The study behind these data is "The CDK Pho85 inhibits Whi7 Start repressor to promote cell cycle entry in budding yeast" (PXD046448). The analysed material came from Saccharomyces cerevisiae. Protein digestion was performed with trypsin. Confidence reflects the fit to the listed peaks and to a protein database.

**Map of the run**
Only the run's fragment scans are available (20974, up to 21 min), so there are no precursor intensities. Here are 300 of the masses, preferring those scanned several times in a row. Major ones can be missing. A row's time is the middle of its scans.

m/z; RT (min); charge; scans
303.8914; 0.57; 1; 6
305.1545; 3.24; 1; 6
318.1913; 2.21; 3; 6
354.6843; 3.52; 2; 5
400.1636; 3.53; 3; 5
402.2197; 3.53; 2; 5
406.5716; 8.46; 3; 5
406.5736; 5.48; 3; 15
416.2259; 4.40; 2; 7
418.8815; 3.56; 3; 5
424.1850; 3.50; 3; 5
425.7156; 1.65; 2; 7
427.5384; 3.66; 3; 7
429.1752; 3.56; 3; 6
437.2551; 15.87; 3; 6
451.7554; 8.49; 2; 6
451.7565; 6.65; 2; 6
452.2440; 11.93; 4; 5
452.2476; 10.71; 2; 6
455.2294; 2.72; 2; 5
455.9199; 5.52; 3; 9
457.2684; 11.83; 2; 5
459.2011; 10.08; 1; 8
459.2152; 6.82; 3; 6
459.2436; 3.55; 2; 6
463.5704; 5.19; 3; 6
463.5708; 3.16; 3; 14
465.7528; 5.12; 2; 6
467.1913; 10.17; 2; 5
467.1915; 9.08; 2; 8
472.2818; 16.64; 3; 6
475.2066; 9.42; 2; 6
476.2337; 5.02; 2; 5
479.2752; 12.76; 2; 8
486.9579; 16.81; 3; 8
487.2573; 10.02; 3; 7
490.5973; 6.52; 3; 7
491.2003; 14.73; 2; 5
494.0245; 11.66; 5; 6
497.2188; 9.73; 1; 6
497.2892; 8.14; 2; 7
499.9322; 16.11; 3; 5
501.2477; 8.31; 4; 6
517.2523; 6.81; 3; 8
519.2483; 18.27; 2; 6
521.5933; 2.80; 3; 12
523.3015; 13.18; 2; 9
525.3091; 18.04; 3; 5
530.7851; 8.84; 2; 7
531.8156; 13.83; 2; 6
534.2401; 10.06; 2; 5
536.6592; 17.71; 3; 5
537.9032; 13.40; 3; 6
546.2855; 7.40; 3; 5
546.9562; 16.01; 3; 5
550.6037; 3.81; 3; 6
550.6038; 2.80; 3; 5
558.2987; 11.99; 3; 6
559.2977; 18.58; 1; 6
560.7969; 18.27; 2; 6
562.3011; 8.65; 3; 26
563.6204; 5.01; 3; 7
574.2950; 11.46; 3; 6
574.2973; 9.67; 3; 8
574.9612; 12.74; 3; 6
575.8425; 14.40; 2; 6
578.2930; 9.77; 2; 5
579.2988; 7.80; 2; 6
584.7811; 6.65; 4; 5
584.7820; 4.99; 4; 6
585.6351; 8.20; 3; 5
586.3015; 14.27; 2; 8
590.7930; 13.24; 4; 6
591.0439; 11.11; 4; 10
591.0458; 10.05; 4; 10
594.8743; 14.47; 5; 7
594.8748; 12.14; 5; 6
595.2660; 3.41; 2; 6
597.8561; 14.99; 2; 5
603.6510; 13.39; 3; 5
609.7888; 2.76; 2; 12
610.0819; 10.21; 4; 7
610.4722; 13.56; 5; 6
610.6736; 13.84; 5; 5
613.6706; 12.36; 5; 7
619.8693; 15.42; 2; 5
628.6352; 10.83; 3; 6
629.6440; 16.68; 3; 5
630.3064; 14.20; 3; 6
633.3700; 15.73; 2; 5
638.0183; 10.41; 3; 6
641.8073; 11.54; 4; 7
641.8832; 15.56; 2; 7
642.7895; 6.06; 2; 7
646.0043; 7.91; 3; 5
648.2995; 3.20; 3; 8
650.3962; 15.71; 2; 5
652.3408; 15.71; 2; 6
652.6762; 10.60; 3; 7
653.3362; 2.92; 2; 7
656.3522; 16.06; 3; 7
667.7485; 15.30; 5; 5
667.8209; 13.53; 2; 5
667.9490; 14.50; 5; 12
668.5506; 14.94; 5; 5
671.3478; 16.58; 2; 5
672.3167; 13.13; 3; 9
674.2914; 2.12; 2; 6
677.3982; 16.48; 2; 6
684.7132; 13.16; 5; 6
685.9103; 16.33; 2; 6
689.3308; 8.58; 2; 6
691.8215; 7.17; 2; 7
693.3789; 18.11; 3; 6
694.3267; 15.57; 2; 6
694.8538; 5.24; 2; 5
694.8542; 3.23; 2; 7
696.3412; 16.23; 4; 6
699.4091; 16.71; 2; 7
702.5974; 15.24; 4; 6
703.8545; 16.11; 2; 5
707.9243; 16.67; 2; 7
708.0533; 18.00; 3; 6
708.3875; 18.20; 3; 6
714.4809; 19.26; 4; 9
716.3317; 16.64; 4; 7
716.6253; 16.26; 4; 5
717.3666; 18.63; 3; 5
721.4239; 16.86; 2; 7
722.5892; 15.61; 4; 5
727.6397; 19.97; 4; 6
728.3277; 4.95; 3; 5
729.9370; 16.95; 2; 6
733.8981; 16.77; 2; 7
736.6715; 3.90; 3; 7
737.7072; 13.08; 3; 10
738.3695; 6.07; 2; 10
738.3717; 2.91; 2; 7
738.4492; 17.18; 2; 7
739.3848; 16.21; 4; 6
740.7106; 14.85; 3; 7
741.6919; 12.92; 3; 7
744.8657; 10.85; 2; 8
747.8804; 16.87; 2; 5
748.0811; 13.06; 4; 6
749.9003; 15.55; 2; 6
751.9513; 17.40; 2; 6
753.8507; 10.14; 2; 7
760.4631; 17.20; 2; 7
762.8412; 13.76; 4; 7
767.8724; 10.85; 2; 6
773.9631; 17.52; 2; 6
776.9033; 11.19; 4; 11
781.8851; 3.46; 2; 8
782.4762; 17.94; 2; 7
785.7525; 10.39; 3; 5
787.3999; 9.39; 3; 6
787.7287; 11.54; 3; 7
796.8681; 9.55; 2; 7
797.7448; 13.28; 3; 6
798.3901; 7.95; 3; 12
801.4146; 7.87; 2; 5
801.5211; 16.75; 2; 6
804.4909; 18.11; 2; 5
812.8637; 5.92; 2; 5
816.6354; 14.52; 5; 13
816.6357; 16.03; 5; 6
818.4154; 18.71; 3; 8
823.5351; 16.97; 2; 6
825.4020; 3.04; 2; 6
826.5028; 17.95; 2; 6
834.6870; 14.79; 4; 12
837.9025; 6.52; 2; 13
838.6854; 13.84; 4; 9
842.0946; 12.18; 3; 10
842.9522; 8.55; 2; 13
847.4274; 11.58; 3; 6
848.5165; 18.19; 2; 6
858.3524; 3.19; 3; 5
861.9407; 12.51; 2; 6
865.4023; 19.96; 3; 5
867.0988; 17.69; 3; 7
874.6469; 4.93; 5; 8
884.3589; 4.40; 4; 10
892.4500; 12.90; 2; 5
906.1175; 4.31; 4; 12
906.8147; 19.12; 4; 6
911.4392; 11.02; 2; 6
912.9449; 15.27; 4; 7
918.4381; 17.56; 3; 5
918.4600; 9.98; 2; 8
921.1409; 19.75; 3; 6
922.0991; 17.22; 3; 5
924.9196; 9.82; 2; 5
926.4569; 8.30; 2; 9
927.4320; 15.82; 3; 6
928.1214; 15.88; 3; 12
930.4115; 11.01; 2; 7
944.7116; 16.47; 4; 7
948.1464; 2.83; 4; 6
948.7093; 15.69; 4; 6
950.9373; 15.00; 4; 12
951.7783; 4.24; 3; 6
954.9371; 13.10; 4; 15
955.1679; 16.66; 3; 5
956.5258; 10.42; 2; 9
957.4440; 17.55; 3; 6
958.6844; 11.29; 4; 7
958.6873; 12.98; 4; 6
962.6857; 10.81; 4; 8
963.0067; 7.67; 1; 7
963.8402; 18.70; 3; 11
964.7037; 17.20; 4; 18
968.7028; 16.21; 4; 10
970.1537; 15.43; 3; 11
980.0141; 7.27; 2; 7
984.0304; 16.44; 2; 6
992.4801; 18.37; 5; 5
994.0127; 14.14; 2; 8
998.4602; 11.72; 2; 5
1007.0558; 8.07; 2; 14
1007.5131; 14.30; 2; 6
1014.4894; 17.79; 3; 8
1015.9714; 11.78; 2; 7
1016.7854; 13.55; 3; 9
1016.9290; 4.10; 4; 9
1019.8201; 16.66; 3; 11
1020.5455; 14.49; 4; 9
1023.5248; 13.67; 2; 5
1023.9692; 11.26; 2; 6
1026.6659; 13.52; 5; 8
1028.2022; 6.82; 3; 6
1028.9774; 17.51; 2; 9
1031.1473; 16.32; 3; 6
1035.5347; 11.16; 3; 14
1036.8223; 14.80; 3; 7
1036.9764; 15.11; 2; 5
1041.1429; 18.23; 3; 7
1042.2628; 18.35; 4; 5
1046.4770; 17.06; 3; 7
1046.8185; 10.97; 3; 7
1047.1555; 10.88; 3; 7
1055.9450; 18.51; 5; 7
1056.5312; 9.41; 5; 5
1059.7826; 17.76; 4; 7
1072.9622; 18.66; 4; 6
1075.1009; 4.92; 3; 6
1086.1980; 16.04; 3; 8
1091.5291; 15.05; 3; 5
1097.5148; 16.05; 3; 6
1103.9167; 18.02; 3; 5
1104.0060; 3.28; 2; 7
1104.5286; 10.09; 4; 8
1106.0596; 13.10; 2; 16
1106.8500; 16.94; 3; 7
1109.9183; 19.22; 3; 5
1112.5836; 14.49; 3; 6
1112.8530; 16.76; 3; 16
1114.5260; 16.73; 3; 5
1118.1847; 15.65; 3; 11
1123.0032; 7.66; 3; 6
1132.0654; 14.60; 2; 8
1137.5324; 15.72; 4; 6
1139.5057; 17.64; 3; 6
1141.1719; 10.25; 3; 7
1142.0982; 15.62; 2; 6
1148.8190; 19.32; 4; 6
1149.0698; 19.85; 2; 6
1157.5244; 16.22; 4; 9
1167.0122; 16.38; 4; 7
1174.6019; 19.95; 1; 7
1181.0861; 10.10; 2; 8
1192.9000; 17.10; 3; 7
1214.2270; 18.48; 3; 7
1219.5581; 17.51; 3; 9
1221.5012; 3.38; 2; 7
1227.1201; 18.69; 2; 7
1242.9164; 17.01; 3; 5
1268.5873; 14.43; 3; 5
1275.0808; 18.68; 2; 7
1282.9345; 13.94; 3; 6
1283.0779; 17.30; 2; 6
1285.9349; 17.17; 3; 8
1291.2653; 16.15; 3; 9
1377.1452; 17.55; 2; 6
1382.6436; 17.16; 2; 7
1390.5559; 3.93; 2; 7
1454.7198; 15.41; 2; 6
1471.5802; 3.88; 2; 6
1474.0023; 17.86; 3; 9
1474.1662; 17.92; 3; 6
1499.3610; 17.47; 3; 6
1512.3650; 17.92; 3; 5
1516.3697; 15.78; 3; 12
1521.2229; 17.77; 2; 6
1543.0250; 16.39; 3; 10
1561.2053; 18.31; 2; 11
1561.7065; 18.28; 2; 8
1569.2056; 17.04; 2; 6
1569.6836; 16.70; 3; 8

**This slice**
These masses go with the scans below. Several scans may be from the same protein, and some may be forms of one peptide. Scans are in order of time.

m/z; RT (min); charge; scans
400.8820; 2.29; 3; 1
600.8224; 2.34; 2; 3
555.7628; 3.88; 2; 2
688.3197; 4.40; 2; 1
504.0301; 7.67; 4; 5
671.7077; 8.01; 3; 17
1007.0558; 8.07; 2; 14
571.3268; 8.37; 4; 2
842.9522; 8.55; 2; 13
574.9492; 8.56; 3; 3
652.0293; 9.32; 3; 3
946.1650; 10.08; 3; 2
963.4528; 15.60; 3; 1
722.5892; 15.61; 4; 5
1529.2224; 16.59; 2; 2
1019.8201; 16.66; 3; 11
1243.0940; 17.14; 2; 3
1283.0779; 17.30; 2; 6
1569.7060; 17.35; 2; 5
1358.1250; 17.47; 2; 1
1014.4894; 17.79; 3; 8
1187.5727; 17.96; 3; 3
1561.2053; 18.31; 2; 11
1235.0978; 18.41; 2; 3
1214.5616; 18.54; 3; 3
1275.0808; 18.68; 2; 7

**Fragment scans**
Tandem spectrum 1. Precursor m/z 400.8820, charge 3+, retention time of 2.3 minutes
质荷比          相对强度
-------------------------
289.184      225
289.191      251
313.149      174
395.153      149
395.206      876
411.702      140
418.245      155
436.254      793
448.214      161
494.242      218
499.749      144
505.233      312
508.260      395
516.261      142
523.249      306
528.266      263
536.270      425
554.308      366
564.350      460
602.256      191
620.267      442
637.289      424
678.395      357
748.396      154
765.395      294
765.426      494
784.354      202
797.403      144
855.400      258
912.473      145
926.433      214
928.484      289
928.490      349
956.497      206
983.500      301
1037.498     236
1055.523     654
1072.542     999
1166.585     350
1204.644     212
Best candidate: KGSYSNKFAAK
Probability correct: 99%
Matched peaks: y3 (289.184); internal GSYS (395.153); parent-NH3 3+ (395.206); y4-H2O (418.245); y4 (436.254); b8-NH3 2+ (448.214); y9-NH3 2+ (499.749); b5-H2O (505.233); y9 2+ (508.260); b5 (523.249); y10-NH3 2+ (528.266); y5 (564.350); b6-NH3 (620.267); b6 (637.289); y6 (678.395); y7-NH3 (748.396); b7 (765.395); y7 (765.426); b8 (912.473); y8 (928.490); b9 (983.500); b10-NH3 (1037.498); y10-NH3 (1055.523); y10 (1072.542)

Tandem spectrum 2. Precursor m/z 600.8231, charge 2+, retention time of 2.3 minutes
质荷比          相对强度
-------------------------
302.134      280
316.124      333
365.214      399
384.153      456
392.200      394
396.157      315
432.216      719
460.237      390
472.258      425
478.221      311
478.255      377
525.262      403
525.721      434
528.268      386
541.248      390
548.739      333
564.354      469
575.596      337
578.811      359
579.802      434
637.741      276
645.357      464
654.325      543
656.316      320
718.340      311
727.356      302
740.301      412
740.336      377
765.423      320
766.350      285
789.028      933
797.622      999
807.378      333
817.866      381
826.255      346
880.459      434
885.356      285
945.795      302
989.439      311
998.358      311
Best candidate: KGSYSNKFAAK
Probability correct: 60%
Matched peaks: y10-NH3 2+ (528.268); y5 (564.354); y7 (765.423)

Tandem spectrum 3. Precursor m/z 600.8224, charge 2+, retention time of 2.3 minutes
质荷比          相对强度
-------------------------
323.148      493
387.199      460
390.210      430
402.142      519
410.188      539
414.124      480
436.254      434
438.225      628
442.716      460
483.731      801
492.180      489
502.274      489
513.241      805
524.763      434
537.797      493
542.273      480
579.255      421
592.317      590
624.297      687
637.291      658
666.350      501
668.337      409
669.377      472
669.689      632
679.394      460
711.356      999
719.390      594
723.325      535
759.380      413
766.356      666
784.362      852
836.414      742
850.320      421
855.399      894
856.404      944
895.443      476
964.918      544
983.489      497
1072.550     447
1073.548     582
Same neutral mass as scan 1, in a different charge state and at about the same time. Shared peaks include scan 1's b6, b9, y4 and y10.
Best candidate: KGSYSNKFAAK
Probability correct: 90%
Matched peaks: y4 (436.254); b9-NH3 2+ (483.731); parent-NH3 2+ (592.317); b6 (637.291); b8-NH3 (895.443); b9 (983.489); y10 (1072.550); y10 isotope (1073.548)

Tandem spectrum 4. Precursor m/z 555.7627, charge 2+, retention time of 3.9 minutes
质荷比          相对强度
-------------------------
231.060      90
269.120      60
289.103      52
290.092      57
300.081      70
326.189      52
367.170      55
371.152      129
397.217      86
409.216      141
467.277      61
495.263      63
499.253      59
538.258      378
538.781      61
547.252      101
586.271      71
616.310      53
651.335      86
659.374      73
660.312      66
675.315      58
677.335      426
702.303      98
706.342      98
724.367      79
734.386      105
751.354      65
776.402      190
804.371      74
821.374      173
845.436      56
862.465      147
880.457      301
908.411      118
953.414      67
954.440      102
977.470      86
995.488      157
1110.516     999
Best candidate: DDSVREFSR
Probability correct: 99%
Matched peaks: b2 (231.060); b3-H2O (300.081); y6 2+ (397.217); y3 (409.216); y4 (538.258); parent-NH3 2+ (547.252); y5-NH3 (677.335); b6 (702.303); y6-NH3 (776.402); y7 (880.457); y8-H2O (977.470); y8 (995.488); parent (1110.516)

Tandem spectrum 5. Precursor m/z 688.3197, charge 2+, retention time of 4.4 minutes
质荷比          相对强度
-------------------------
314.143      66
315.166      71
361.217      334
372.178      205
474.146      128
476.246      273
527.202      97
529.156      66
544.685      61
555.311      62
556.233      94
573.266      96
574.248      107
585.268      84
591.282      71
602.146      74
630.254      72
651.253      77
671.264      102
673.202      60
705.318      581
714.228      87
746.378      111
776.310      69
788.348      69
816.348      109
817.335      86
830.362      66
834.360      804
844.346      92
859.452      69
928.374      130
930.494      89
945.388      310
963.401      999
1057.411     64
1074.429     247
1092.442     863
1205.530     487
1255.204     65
Best candidate: AVIEEENDDSVR
Probability correct: 99%
Matched peaks: y3 (361.217); internal IEE (372.178); internal ENDD (474.146); y4 (476.246); y5-H2O (573.266); y5-NH3 (574.248); y6 (705.318); y7-H2O (816.348); y7-NH3 (817.335); y7 (834.360); y8-H2O (945.388); y8 (963.401); y9-H2O (1074.429); y9 (1092.442); y10 (1205.530)

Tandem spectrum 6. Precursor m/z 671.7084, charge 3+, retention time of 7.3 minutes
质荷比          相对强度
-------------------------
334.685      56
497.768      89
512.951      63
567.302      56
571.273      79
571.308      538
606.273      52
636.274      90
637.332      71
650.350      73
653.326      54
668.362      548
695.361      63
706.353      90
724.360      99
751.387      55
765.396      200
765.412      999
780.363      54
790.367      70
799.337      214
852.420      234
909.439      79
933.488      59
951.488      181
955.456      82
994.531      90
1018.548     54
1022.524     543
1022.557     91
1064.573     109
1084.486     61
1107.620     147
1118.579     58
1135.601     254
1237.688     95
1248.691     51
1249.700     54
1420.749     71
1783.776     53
Best candidate: LSKEHEQVALIPPPPTEK
Probability correct: 90%
Matched peaks: y6 2+ (334.685); y5 (571.308); y6-H2O (650.350); y6 (668.362); b6-H2O (706.353); b6 (724.360); y7 (765.412); b7 (852.420); b8 (951.488); a9 (994.531); b9 (1022.524); a10 (1107.620); b10-NH3 (1118.579); b10 (1135.601); b11 (1248.691); b11 isotope (1249.700)

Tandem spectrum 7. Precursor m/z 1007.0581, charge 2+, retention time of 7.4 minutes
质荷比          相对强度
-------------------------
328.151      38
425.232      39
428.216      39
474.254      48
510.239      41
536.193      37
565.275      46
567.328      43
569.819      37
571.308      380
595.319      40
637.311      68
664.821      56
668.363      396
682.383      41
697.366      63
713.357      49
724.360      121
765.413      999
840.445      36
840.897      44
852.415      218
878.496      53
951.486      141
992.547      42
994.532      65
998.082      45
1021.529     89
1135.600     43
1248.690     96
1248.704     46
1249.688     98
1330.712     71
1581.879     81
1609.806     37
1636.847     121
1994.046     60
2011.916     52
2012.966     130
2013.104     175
The same neutral mass as scan 6, at another charge and at about the same time. Recurring here: that scan's b6, b7, b8, b10, b11, y5, y6 and y7.
Best candidate: LSKEHEQVALIPPPPTEK
Probability correct: 99%
Matched peaks: internal PTE (328.151); internal EQVA (428.216); y4 (474.254); y5 (571.308); b5 (595.319); y6 (668.363); b6 (724.360); y7 (765.413); b7 (852.415); y8 (878.496); b8 (951.486); b10 (1135.600); b11 (1248.690); b11 isotope (1249.688); parent (2013.104)

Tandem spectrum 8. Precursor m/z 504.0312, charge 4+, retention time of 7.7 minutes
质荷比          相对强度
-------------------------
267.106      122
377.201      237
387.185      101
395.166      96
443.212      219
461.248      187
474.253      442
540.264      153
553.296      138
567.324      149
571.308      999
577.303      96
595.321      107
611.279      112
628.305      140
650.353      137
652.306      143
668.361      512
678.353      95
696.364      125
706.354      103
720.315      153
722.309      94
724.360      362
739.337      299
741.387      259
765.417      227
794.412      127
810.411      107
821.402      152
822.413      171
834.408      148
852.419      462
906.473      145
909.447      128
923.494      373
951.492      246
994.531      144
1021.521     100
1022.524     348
Same neutral mass as scan 7, at another charge and at about the same time. Recurring here: scan 7's b5, b6, b7, b8, y4, y5, y6 and y7.
Best candidate: LSKEHEQVALIPPPPTEK
Probability correct: 99%
Matched peaks: internal EH (267.106); y3 (377.201); internal HEQ (395.166); y4 (474.253); y5-H2O (553.296); a5 (567.324); y5 (571.308); b5-H2O (577.303); b5 (595.321); y6-H2O (650.353); y6 (668.361); a6 (696.364); b6-H2O (706.354); b6 (724.360); y7 (765.417); b7-H2O (834.408); b7 (852.419); a8 (923.494); b8 (951.492); a9 (994.531); b9 (1022.524)

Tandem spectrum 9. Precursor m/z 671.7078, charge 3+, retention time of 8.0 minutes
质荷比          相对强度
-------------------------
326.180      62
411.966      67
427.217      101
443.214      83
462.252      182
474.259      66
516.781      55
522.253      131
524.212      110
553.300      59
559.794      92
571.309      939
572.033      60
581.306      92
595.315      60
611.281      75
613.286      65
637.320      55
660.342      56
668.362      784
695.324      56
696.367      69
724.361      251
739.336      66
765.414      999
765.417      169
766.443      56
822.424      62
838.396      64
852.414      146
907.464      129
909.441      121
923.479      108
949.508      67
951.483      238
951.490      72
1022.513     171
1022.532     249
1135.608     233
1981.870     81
The same neutral mass as scan 7, in a different charge state. Recurring here: that scan's b6, b7, b8, b10, y4, y5, y6 and y7.
Best candidate: LSKEHEQVALIPPPPTEK
Probability correct: 99%
Matched peaks: y4 (474.259); internal PPPTE (522.253); internal EHEQ (524.212); y5-H2O (553.300); b10-NH3 2+ (559.794); y5 (571.309); b5 (595.315); y6 (668.362); a6 (696.367); b6 (724.361); y7 (765.414); b7 (852.414); b8 (951.490); b9 (1022.532); b10 (1135.608)

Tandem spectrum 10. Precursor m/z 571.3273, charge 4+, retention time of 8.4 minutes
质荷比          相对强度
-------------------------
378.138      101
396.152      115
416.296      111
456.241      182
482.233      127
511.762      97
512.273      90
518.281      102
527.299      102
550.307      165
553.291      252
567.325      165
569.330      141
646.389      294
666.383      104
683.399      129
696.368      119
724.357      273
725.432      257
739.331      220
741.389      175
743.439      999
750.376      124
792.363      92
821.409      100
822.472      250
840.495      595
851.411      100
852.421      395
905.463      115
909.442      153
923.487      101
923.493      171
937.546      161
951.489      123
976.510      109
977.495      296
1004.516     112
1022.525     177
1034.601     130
Against scan 6, the neutral mass is about 269.18 Da heavier. Shared peaks include that scan's b6, b7, b8 and b9. Moved by the same mass: that scan's y5 to 840.495 (y7 here), y6 to 937.546 (y8 here), y7 to 1034.601 (y9 here).
Best candidate: LSKEHEQVALIPPPPTEKIR
Probability correct: 99%
Matched peaks: internal EHE-H2O (378.138); internal EHE (396.152); y3 (416.296); internal SKEH (482.233); b9 2+ (511.762); internal PTEKI (569.330); y5 (646.389); internal PPTEKI (666.383); a6 (696.368); b6 (724.357); y6-H2O (725.432); y6 (743.439); y7-H2O (822.472); y7 (840.495); b7 (852.421); a8 (923.493); y8 (937.546); b8 (951.489); b9-H2O (1004.516); b9 (1022.525); y9 (1034.601)

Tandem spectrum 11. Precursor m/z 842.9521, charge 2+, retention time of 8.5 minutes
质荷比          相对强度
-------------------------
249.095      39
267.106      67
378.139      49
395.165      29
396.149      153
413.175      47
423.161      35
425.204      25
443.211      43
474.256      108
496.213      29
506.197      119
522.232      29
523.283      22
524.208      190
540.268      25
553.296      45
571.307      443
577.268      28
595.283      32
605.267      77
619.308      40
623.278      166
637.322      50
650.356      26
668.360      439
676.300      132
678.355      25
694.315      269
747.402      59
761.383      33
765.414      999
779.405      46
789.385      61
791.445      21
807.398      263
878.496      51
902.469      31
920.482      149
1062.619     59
Relative to scan 8, this peptide measures about 328.21 Da lighter. Recurring here: that scan's y4, y5, y6 and y7. Moved by the same mass: scan 8's b6 to 396.149 (b3 here), b7 to 524.208 (b4 here), b8 to 623.278 (b5 here), b9 to 694.315 (b6 here).
Best candidate: EHEQVALIPPPPTEK
Probability correct: 99%
Matched peaks: b2-H2O (249.095); b2 (267.106); b3-H2O (378.139); internal HEQ (395.165); b3 (396.149); internal PPTE (425.204); y4 (474.256); a4 (496.213); b4-H2O (506.197); b4 (524.208); y5-H2O (553.296); y5 (571.307); a5 (595.283); b5-H2O (605.267); internal PPPPTE (619.308); b5 (623.278); y6-H2O (650.356); y6 (668.360); b6-H2O (676.300); b6 (694.315); y7-H2O (747.402); b14-NH3 2+ (761.383); y7 (765.414); a7 (779.405); b7-H2O (789.385); b7 (807.398); y8 (878.496); b8-H2O (902.469); b8 (920.482); y10 (1062.619)

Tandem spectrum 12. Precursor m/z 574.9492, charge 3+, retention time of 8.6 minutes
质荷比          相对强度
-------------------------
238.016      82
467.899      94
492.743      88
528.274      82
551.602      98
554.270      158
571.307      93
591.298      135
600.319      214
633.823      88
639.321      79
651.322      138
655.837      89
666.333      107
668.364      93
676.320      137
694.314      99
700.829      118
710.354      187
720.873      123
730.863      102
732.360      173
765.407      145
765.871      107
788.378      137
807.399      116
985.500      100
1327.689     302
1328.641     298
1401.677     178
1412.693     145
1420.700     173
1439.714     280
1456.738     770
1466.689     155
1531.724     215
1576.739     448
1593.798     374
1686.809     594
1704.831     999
Best candidate: none found

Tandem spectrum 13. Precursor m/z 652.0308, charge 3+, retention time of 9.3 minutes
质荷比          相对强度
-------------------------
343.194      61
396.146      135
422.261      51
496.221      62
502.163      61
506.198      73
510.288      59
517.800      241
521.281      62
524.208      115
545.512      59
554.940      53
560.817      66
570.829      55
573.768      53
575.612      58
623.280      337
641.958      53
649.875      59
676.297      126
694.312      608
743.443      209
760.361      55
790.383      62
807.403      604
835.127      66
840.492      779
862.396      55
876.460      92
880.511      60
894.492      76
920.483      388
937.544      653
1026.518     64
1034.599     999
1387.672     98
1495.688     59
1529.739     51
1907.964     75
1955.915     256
Against scan 11, this peptide measures about 269.18 Da heavier. Shared peaks include that scan's b3, b4, b5, b6, b7 and b8. Moved by the same mass: that scan's y4 to 743.443 (y6 here), y5 to 840.492 (y7 here), y6 to 937.544 (y8 here), y7 to 1034.599 (y9 here).
Best candidate: EHEQVALIPPPPTEKIR
Probability correct: 99%
Matched peaks: b3 (396.146); b4-H2O (506.198); y9 2+ (517.800); b4 (524.208); b5 (623.280); b6-H2O (676.297); b6 (694.312); y6 (743.443); b7-NH3 (790.383); b7 (807.403); y7 (840.492); b8 (920.483); y8 (937.544); y9 (1034.599)

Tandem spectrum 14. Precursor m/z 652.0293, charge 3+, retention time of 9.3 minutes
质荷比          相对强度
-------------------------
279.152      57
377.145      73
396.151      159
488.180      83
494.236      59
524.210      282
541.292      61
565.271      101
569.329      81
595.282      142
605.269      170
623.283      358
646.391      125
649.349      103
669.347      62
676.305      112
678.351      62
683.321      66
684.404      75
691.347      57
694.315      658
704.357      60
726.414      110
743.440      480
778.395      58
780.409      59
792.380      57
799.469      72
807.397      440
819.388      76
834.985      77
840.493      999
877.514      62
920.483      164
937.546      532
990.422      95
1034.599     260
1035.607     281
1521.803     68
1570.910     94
Same precursor as scan 13 and at about the same time. The peaks in common include scan 13's b5, b6, b7, b8, y6, y7, y8 and y9.
Best candidate: EHEQVALIPPPPTEKIR
Probability correct: 99%
Matched peaks: b3 (396.151); internal HEQV (494.236); b4 (524.210); internal PTEKI (569.329); a5 (595.282); b5-H2O (605.269); b5 (623.283); y5 (646.391); b6-H2O (676.305); b6 (694.315); y6-NH3 (726.414); y6 (743.440); b7 (807.397); y7 (840.493); b8 (920.483); y8 (937.546); y9 (1034.599); y9 isotope (1035.607)

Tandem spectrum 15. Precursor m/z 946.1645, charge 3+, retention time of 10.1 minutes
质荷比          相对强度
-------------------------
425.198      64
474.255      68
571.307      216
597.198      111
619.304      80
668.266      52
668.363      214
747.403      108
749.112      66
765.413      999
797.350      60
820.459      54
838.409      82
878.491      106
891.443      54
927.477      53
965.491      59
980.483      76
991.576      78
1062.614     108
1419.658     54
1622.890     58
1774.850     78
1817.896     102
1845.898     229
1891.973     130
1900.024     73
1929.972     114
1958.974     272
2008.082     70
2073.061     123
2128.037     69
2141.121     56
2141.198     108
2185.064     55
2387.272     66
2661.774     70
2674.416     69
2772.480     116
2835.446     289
Compared with scan 6, this peptide measures about 823.37 Da heavier. The peaks in common include that scan's y5, y6 and y7. Shifted by that mass: that scan's b8 to 1774.850 (b15 here), b9 to 1845.898 (b16 here), b10 to 1958.974 (b17 here).
Best candidate: LNC[+47.9847]AM[+15.9949]VKLSKEHEQVALIPPPPTEK
Probability correct: 85%
Matched peaks: y4 (474.255); y5 (571.307); b5 (597.198); internal PPPPTE (619.304); y6 (668.363); y7-H2O (747.403); y7 (765.413); b14 2+ (838.409); y8 (878.491); y9 (991.576); y10 (1062.614); b15 (1774.850); a16 (1817.896); b16 (1845.898); y17 (1900.024); b17 (1958.974); y19 (2141.198); y21 (2387.272)

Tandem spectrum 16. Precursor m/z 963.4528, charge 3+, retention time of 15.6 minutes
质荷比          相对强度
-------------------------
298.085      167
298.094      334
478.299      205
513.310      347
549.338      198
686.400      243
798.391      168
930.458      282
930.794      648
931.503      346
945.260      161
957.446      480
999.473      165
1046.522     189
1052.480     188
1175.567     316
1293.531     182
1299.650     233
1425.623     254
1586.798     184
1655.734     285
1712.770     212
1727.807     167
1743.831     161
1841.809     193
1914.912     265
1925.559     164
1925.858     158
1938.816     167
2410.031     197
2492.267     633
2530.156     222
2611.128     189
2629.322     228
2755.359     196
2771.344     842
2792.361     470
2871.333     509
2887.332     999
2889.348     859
Best candidate: C[+57.0215]HS[+79.9663]LDESKKFLSSLEDSSAHAAFLK with an M+1 precursor
Probability correct: 40%
Runners-up: C[+57.0215]HSLDES[+79.9663]KKFLSSLEDSSAHAAFLK with an M+1 precursor - 25%; C[+57.0215]HSLDESKKFLS[+79.9663]SLEDSSAHAAFLK with an M+1 precursor - 15%; C[+57.0215]HSLDESKKFLSS[+79.9663]LEDSSAHAAFLK with an M+1 precursor - 10%
Matched peaks, taking the likeliest candidate: b2 (298.094); y4 (478.299); y5 (549.338); y6 (686.400); parent-H3PO4 3+ (930.458); parent-H3PO4 3+ isotope (930.794); y9 (931.503); parent-NH3 3+ (957.446); y10 (1046.522); b19-H3PO4 2+ (1052.480); y11 (1175.567); b11 (1425.623); b14 (1712.770); b15-H3PO4 (1743.831); b15 (1841.809); b16-H2O (1938.816); b21 (2410.031); y23-H3PO4 (2492.267); b23-H3PO4 (2530.156); b23-NH3 (2611.128); y24-H3PO4 (2629.322); parent (2887.332)

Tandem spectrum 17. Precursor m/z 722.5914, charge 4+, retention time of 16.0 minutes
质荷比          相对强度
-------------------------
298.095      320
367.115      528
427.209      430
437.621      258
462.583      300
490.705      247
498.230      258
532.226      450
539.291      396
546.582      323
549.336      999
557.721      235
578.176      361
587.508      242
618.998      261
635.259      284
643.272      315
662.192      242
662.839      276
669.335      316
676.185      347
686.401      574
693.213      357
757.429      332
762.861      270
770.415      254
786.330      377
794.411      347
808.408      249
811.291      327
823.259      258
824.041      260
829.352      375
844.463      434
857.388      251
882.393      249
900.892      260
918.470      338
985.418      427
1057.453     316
Best candidate: C[+57.0215]HS[+79.9663]LDESKKFLSSLEDSSAHAAFLK
Probability correct: 80%
Matched peaks: b2 (298.095); b3-H3PO4 (367.115); internal HAAF (427.209); y5 (549.336); b4 (578.176); y6 (686.401); y7 (757.429); y22 3+ (808.408); b7-H3PO4 (811.291); y8 (844.463)

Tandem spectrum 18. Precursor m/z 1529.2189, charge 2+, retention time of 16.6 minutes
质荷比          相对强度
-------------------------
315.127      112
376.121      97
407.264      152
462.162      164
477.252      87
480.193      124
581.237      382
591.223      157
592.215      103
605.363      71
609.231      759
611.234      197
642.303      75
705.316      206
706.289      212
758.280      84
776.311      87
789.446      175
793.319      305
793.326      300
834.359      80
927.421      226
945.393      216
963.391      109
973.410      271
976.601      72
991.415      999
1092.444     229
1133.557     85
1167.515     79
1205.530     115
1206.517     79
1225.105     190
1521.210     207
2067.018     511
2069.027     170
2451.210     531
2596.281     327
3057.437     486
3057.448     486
Against scan 5, this peptide measures about 1681.80 Da heavier. The peaks in common include scan 5's y6, y7, y8, y9 and y10.
Best candidate: NAEM[+15.9949]FPSPTPPLVSPTAVIEEENDDSVR
Probability correct: 90%
Matched peaks: b3 (315.127); internal PPLV (407.264); b4 (462.162); a5 (581.237); b5-H2O (591.223); b5-NH3 (592.215); internal PTPPLV (605.363); b5 (609.231); y6 (705.316); b6 (706.289); b7 (793.319); y7 (834.359); b9-CH4SO (927.421); y8-H2O (945.393); y8 (963.391); b9-H2O (973.410); b9 (991.415); y9 (1092.444); b11-H2O (1167.515); y10 (1205.530); y23 2+ (1225.105); y19 (2067.018); y24 (2596.281); parent (3057.437)

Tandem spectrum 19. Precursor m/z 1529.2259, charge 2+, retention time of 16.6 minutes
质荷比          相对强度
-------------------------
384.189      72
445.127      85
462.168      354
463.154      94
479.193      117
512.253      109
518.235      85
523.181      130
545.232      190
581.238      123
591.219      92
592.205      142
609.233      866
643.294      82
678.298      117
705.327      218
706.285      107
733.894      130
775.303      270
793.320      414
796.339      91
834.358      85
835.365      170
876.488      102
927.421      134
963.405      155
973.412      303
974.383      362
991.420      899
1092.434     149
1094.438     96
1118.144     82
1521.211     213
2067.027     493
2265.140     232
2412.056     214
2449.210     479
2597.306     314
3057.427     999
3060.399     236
The same precursor as scan 18 and at about the same time. The peaks in common include scan 18's b6, b7, b9, y6, y7, y8, y9 and y19.
Best candidate: NAEM[+15.9949]FPSPTPPLVSPTAVIEEENDDSVR
Probability correct: 90%
Matched peaks: b4 (462.168); internal M[+15.9949]FPS (479.193); a5 (581.238); b5-H2O (591.219); b5-NH3 (592.205); b5 (609.233); y6 (705.327); b6 (706.285); b7-H2O (775.303); b7 (793.320); y7 (834.358); b9-CH4SO (927.421); y8 (963.405); b9-H2O (973.412); b9-NH3 (974.383); b9 (991.420); y9 (1092.434); y19 (2067.027); y21 (2265.140); y23 (2449.210); parent (3057.427)

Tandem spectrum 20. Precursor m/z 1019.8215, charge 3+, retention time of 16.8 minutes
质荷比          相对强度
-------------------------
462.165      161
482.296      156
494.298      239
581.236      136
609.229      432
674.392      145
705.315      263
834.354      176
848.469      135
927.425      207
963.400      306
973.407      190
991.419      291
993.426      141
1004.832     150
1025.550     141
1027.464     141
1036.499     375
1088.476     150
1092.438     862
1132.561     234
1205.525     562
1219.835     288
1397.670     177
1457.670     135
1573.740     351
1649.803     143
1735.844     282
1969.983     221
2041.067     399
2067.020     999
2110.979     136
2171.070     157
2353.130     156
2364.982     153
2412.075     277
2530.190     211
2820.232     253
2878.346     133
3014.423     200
Same neutral mass as scan 19, in a different charge state and at about the same time. The peaks in common include scan 19's b4, b5, b9, y6, y7, y8, y9 and y19.
Best candidate: NAEM[+15.9949]FPSPTPPLVSPTAVIEEENDDSVR
Probability correct: 90%
Matched peaks: b4 (462.165); internal PTAVI (482.296); internal PPLVS (494.298); a5 (581.236); b5 (609.229); y6 (705.315); y7 (834.354); b9-CH4SO (927.425); y8 (963.400); b9-H2O (973.407); b9 (991.419); b10 (1088.476); y9 (1092.438); y10 (1205.525); b13 (1397.670); y14 (1573.740); b17-H2O (1735.844); y18 (1969.983); y19 (2067.020); b22 (2353.130)

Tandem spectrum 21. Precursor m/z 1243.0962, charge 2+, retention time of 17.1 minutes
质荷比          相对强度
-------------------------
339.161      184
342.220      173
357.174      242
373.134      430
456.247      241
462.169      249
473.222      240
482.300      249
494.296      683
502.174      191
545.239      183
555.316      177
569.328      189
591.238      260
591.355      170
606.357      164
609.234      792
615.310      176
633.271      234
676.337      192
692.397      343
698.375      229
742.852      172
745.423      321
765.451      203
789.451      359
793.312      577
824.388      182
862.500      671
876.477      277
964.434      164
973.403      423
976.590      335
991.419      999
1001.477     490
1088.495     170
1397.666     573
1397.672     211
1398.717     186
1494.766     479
Against scan 18, this peptide measures about 572.25 Da lighter. The peaks in common include that scan's b4, b5, b7 and b9. Shifted by that mass: scan 18's y10 to 633.271 (y5 here), y19 to 1494.766 (y14 here).
Best candidate: NAEM[+15.9949]FPSPTPPLVSPTAVIEEEN
Probability correct: 90%
Matched peaks: internal SPTA (357.174); y3-H2O (373.134); b4 (462.169); internal PTAVI (482.300); internal PPLVS (494.296); y4-H2O (502.174); b5-CH4SO (545.239); b5 (609.234); y5 (633.271); b7 (793.312); b9-H2O (973.403); b9 (991.419); y9 (1001.477); y10 (1088.495); b13 (1397.672); y14 (1494.766)

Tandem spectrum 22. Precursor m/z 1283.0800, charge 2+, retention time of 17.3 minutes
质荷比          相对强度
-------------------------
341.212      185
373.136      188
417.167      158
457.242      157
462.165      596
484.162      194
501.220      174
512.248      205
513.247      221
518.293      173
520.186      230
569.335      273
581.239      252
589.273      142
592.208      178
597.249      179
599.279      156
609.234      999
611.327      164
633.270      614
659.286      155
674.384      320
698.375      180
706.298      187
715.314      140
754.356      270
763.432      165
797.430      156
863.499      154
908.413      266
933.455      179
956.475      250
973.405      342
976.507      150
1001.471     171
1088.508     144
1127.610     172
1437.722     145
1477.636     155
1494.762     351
Relative to scan 21, this peptide measures about 79.97 Da heavier. The peaks in common include that scan's b4, b5, y5, y9, y10 and y14. Shifted by that mass: scan 21's b13 to 1477.636.
Best candidate: NAEM[+15.9949]FPS[+79.9663]PTPPLVSPTAVIEEEN
Probability correct: 55%
Runners-up: NAEM[+15.9949]FPSPT[+79.9663]PPLVSPTAVIEEEN - 35%
Matched peaks, taking the likeliest candidate: y3-H2O (373.136); b4 (462.165); internal IEEE (501.220); y4 (520.186); a5 (581.239); b5-NH3 (592.208); b5 (609.234); y5 (633.270); y6-NH3 (715.314); b9-H3PO4 (973.405); y9 (1001.471); y10 (1088.508); b13 (1477.636); y14 (1494.762)

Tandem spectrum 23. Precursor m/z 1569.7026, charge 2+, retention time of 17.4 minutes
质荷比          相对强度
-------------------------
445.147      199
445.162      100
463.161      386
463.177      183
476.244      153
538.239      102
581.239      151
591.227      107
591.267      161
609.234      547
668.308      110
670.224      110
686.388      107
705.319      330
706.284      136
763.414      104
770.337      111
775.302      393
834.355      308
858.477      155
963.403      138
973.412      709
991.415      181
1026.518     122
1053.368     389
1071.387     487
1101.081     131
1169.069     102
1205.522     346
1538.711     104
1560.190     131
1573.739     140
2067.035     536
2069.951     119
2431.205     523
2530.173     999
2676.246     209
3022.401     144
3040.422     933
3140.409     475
Best candidate: NAEM[+15.9949]FPS[+79.9663]PTPPLVSPTAVIEEENDDSVR with an M+1 precursor
Probability correct: 75%
Runners-up: NAEM[+15.9949]FPSPT[+79.9663]PPLVSPTAVIEEENDDSVR with an M+1 precursor - 5%; NAEM[+15.9949]FPSPTPPLVS[+79.9663]PTAVIEEENDDSVR with an M+1 precursor - 5%
Matched peaks, taking the likeliest candidate: b4-NH3 (445.147); internal PS[+79.9663]PT (463.161); y4 (476.244); a5 (581.239); b5-H2O (591.227); y5 (591.267); b5 (609.234); y6 (705.319); b6 (706.284); b7-H3PO4 (775.302); y7 (834.355); y8 (963.403); b9-H3PO4 (973.412); b9-H2O (1053.368); b9 (1071.387); y10 (1205.522); parent-H2O 2+ (1560.190); y14 (1573.739); y19 (2067.035); y23-H3PO4 (2431.205); y24 (2676.246)

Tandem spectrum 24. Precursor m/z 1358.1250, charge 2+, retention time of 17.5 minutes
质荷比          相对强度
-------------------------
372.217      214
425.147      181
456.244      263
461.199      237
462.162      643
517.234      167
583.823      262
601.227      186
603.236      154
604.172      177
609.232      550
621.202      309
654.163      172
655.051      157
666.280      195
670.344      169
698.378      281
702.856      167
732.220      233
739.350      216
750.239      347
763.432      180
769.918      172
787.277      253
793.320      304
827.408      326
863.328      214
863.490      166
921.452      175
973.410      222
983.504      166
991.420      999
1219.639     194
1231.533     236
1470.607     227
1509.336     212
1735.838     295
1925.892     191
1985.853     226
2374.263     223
Relative to scan 21, this peptide measures about 230.06 Da heavier. The peaks in common include that scan's b4, b5, b7 and b9. Moved by the same mass: scan 21's y5 to 863.328 (y7 here), y9 to 1231.533 (y11 here).
Best candidate: NAEM[+15.9949]FPSPTPPLVSPTAVIEEENDD
Probability correct: 90%
Matched peaks: b4 (462.162); y5-NH3 (604.172); b5 (609.232); y5 (621.202); y6 (750.239); b7 (793.320); y7 (863.328); b9-H2O (973.410); b9 (991.420); y11 (1231.533); b17-H2O (1735.838)

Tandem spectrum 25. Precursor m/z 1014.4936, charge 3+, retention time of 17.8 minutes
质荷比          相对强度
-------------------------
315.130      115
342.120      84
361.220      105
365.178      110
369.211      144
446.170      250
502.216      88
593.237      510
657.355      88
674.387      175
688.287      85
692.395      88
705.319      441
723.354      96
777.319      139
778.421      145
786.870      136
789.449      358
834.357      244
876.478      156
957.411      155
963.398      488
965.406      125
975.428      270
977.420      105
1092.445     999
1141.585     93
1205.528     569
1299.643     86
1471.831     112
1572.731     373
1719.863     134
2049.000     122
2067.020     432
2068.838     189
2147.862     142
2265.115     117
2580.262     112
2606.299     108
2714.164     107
Relative to scan 18, the neutral mass is about 15.96 Da lighter. The peaks in common include that scan's b3, y6, y7, y8, y9, y10 and y19.
Best candidate: NAEMFPSPTPPLVSPTAVIEEENDDSVR
Probability correct: 90%
Matched peaks: b3 (315.130); y3 (361.220); internal PTAV (369.211); b4 (446.170); b5 (593.237); y6-NH3 (688.287); y6 (705.319); b7 (777.319); y7 (834.357); b9-H2O (957.411); y8 (963.398); b9 (975.428); y9 (1092.445); y10 (1205.528); y19-H2O (2049.000); y19 (2067.020); y21 (2265.115)

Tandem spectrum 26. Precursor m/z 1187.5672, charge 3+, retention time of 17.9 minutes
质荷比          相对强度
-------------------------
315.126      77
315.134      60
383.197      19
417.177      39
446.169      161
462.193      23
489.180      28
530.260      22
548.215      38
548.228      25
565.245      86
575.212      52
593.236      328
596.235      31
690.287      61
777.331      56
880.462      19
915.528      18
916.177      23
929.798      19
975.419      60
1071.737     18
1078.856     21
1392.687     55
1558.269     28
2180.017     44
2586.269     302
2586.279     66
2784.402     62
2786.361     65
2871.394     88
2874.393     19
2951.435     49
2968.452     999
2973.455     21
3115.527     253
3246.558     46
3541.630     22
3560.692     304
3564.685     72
Compared with scan 25, this peptide measures about 519.22 Da heavier. The peaks in common include that scan's b3, b4, b5, b7 and b9. Moved by the same mass: scan 25's y19 to 2586.269 (y23 here).
Best candidate: NAEMFPSPTPPLVSPTAVIEEENDDSVREFSR
Probability correct: 90%
Matched peaks: b3 (315.126); b4 (446.169); a5 (565.245); b5 (593.236); b6 (690.287); b7 (777.331); y7 (880.462); b9 (975.419); y25 2+ (1392.687); y28 2+ (1558.269); y19 (2180.017); y23 (2586.269); y25 (2784.402); y26 (2871.394); y27-NH3 (2951.435); y27 (2968.452); y28 (3115.527); y29 (3246.558); parent (3560.692)

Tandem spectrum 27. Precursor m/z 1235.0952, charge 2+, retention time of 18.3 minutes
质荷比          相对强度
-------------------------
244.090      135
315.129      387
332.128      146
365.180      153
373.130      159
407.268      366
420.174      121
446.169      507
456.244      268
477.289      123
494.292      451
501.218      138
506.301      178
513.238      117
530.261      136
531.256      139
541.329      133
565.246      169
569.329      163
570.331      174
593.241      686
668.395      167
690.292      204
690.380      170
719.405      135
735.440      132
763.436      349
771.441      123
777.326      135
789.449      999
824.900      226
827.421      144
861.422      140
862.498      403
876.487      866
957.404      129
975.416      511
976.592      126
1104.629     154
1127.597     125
Compared with scan 21, this peptide measures about 16.00 Da lighter. Moved by the same mass: scan 21's b4 to 446.169, b5 to 593.241, b7 to 777.326, b9 to 975.416.
Best candidate: NAEMFPSPTPPLVSPTAVIEEEN
Probability correct: 80%
Matched peaks: y2-H2O (244.090); b3 (315.129); internal AEM (332.128); y3-H2O (373.130); internal PPLV (407.268); b4 (446.169); internal IEEE (501.218); internal PTPPL (506.301); a5 (565.246); b5 (593.241); b6 (690.292); b7 (777.326); b9-H2O (957.404); b9 (975.416)

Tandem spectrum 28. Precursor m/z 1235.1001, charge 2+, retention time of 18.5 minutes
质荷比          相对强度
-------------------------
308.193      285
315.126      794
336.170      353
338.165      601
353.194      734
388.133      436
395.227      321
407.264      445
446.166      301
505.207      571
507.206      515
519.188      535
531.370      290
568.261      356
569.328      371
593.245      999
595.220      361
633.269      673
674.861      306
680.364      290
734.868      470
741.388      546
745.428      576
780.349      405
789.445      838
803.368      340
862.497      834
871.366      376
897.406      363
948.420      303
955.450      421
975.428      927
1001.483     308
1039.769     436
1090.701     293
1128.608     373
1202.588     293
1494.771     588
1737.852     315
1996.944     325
Compared with scan 21, this peptide measures about 15.99 Da lighter. Recurring here: that scan's y5, y9 and y14. Moved by the same mass: that scan's b4 to 446.166, b5 to 593.245, b9 to 975.428.
Best candidate: NAEMFPSPTPPLVSPTAVIEEEN
Probability correct: 90%
Matched peaks: b3 (315.126); internal EEE (388.133); internal PPLV (407.264); b4 (446.166); b5 (593.245); y5 (633.269); y7 (803.368); b9 (975.428); y9 (1001.483); y14 (1494.771); b17 (1737.852)

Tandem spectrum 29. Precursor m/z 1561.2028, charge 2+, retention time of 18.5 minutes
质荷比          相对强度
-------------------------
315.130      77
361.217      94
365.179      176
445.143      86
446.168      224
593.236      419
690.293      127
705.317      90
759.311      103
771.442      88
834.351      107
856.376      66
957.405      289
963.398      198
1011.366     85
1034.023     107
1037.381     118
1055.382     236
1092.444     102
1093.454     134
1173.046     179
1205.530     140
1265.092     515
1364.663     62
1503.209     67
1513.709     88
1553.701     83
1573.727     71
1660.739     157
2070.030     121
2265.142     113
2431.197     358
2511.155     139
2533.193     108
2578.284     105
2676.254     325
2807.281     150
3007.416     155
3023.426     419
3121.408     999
Best candidate: NAEMFPS[+79.9663]PTPPLVSPTAVIEEENDDSVR
Probability correct: 45%
Runners-up: NAEMFPSPT[+79.9663]PPLVSPTAVIEEENDDSVR - 45%
Matched peaks, taking the likeliest candidate: b3 (315.130); y3 (361.217); b4 (446.168); b5 (593.236); b6 (690.293); y6 (705.317); b7-H3PO4 (759.311); y7 (834.351); b8-H3PO4 (856.376); b9-H3PO4 (957.405); y8 (963.398); y19 2+ (1034.023); b9-H2O (1037.381); b9 (1055.382); y9 (1092.444); y9 isotope (1093.454); y10 (1205.530); y23 2+ (1265.092); y14 (1573.727); y15 (1660.739); y21 (2265.142); y23-H3PO4 (2431.197); y23-H2O (2511.155); y24-H3PO4 (2578.284); y24 (2676.254); y25 (2807.281); y27 (3007.416); parent (3121.408)

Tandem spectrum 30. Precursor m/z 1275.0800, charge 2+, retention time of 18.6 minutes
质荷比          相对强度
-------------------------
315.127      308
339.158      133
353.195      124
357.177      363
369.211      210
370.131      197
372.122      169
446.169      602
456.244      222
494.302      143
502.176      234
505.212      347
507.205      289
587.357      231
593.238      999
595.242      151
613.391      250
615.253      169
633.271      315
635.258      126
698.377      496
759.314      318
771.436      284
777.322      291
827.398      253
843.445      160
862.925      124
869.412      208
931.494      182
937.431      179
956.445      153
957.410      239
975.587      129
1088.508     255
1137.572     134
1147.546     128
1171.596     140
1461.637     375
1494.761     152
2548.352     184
Relative to scan 28, this peptide measures about 79.96 Da heavier. Shared peaks include that scan's b3, b4, b5, y5 and y14.
Best candidate: NAEMFPSPT[+79.9663]PPLVSPTAVIEEEN
Probability correct: 85%
Matched peaks: b3 (315.127); internal SPTA (357.177); internal PTAV (369.211); b4 (446.169); y4-H2O (502.176); internal EMFP (505.212); b5 (593.238); y5 (633.271); b7-H2O (759.314); b7 (777.322); b9-H3PO4 (957.410); y10 (1088.508); b13 (1461.637); y14 (1494.761)

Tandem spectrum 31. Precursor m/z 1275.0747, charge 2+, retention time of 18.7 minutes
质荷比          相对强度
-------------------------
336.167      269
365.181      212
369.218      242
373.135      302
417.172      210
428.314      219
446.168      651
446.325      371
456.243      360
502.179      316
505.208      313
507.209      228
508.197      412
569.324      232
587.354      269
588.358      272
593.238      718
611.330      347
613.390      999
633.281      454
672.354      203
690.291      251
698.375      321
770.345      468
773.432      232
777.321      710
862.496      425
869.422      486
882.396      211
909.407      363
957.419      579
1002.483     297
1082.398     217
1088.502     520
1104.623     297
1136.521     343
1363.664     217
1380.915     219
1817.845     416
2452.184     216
Same precursor as scan 30 and at about the same time. The peaks in common include scan 30's b4, b5, b7, y5 and y10.
Best candidate: NAEMFPSPT[+79.9663]PPLVSPTAVIEEEN
Probability correct: 90%
Matched peaks: y3-H2O (373.135); b4 (446.168); y4-H2O (502.179); internal EMFP (505.208); b5 (593.238); y5 (633.281); b6 (690.291); b7 (777.321); b9-H3PO4 (957.419); y10 (1088.502); b13-H3PO4 (1363.664); b17 (1817.845)

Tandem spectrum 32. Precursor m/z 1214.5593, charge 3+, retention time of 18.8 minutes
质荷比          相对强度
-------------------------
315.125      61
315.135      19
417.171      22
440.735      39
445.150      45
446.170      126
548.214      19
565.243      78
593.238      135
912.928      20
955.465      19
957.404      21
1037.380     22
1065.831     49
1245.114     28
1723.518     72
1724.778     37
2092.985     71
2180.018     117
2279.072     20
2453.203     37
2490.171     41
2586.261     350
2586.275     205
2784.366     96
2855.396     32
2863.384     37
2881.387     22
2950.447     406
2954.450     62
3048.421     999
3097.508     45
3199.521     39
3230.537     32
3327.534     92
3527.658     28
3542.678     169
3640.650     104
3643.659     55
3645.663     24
Best candidate: NAEMFPS[+79.9663]PTPPLVSPTAVIEEENDDSVREFSR with an M+1 precursor
Probability correct: 70%
Runners-up: NAEMFPSPT[+79.9663]PPLVSPTAVIEEENDDSVREFSR with an M+1 precursor - 15%
Matched peaks, taking the likeliest candidate: b3 (315.135); y7 2+ (440.735); b4 (446.170); a5 (565.243); b5 (593.238); b9-H3PO4 (957.404); b9-H2O (1037.380); y22 2+ (1245.114); y14 (1724.778); y18 (2092.985); y19 (2180.018); y20 (2279.072); y23 (2586.275); y25 (2784.366); y27-H3PO4 (2950.447); y27 (3048.421); y28-H3PO4 (3097.508); parent (3640.650)

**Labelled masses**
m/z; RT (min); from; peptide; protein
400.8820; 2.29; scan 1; KGSYSNKFAAK; SRL3
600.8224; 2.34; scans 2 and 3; KGSYSNKFAAK; SRL3
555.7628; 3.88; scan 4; DDSVREFSR; SRL3
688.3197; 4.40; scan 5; AVIEEENDDSVR; SRL3
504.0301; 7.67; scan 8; LSKEHEQVALIPPPPTEK; SRL3
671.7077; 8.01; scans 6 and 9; LSKEHEQVALIPPPPTEK; SRL3
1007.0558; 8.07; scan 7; LSKEHEQVALIPPPPTEK; SRL3
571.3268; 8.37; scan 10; LSKEHEQVALIPPPPTEKIR; SRL3
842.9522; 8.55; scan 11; EHEQVALIPPPPTEK; SRL3
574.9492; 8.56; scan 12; not assigned; -
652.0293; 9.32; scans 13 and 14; EHEQVALIPPPPTEKIR; SRL3
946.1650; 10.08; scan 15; LNC[+47.9847]AM[+15.9949]VKLSKEHEQVALIPPPPTEK; SRL3
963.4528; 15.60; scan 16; C[+57.0215]HS[+79.9663]LDESKKFLSSLEDSSAHAAFLK with an M+1 precursor (site uncertain); SRL3
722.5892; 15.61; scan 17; C[+57.0215]HS[+79.9663]LDESKKFLSSLEDSSAHAAFLK (uncertain); SRL3, if the peptide is right
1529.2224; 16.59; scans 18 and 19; NAEM[+15.9949]FPSPTPPLVSPTAVIEEENDDSVR; SRL3
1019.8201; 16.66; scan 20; NAEM[+15.9949]FPSPTPPLVSPTAVIEEENDDSVR; SRL3
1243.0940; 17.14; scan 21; NAEM[+15.9949]FPSPTPPLVSPTAVIEEEN; SRL3
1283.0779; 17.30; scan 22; NAEM[+15.9949]FPS[+79.9663]PTPPLVSPTAVIEEEN (site uncertain); SRL3
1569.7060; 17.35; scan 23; NAEM[+15.9949]FPS[+79.9663]PTPPLVSPTAVIEEENDDSVR with an M+1 precursor (site uncertain); SRL3
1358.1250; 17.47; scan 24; NAEM[+15.9949]FPSPTPPLVSPTAVIEEENDD; SRL3
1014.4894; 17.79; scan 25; NAEMFPSPTPPLVSPTAVIEEENDDSVR; SRL3
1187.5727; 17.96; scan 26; NAEMFPSPTPPLVSPTAVIEEENDDSVREFSR; SRL3
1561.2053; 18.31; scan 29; NAEMFPS[+79.9663]PTPPLVSPTAVIEEENDDSVR (site uncertain); SRL3
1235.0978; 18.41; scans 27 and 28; NAEMFPSPTPPLVSPTAVIEEEN; SRL3
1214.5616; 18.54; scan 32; NAEMFPS[+79.9663]PTPPLVSPTAVIEEENDDSVREFSR with an M+1 precursor (site uncertain); SRL3
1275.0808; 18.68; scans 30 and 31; NAEMFPSPT[+79.9663]PPLVSPTAVIEEEN; SRL3

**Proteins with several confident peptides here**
- Scans 1, 3, 4, 5, 6, 7, 8, 9, 10, 11, 13, 14, 15, 16, 18, 19, 20, 21, 22, 23, 24, 25, 26, 28, 29, 30, 31 and 32: 13 peptides of Protein SRL3 (SRL3, P36167). These scans cover residues 92-123, 129-166 and 170-194 of its 246 residues. Scans 2, 17 and 27 may belong here too.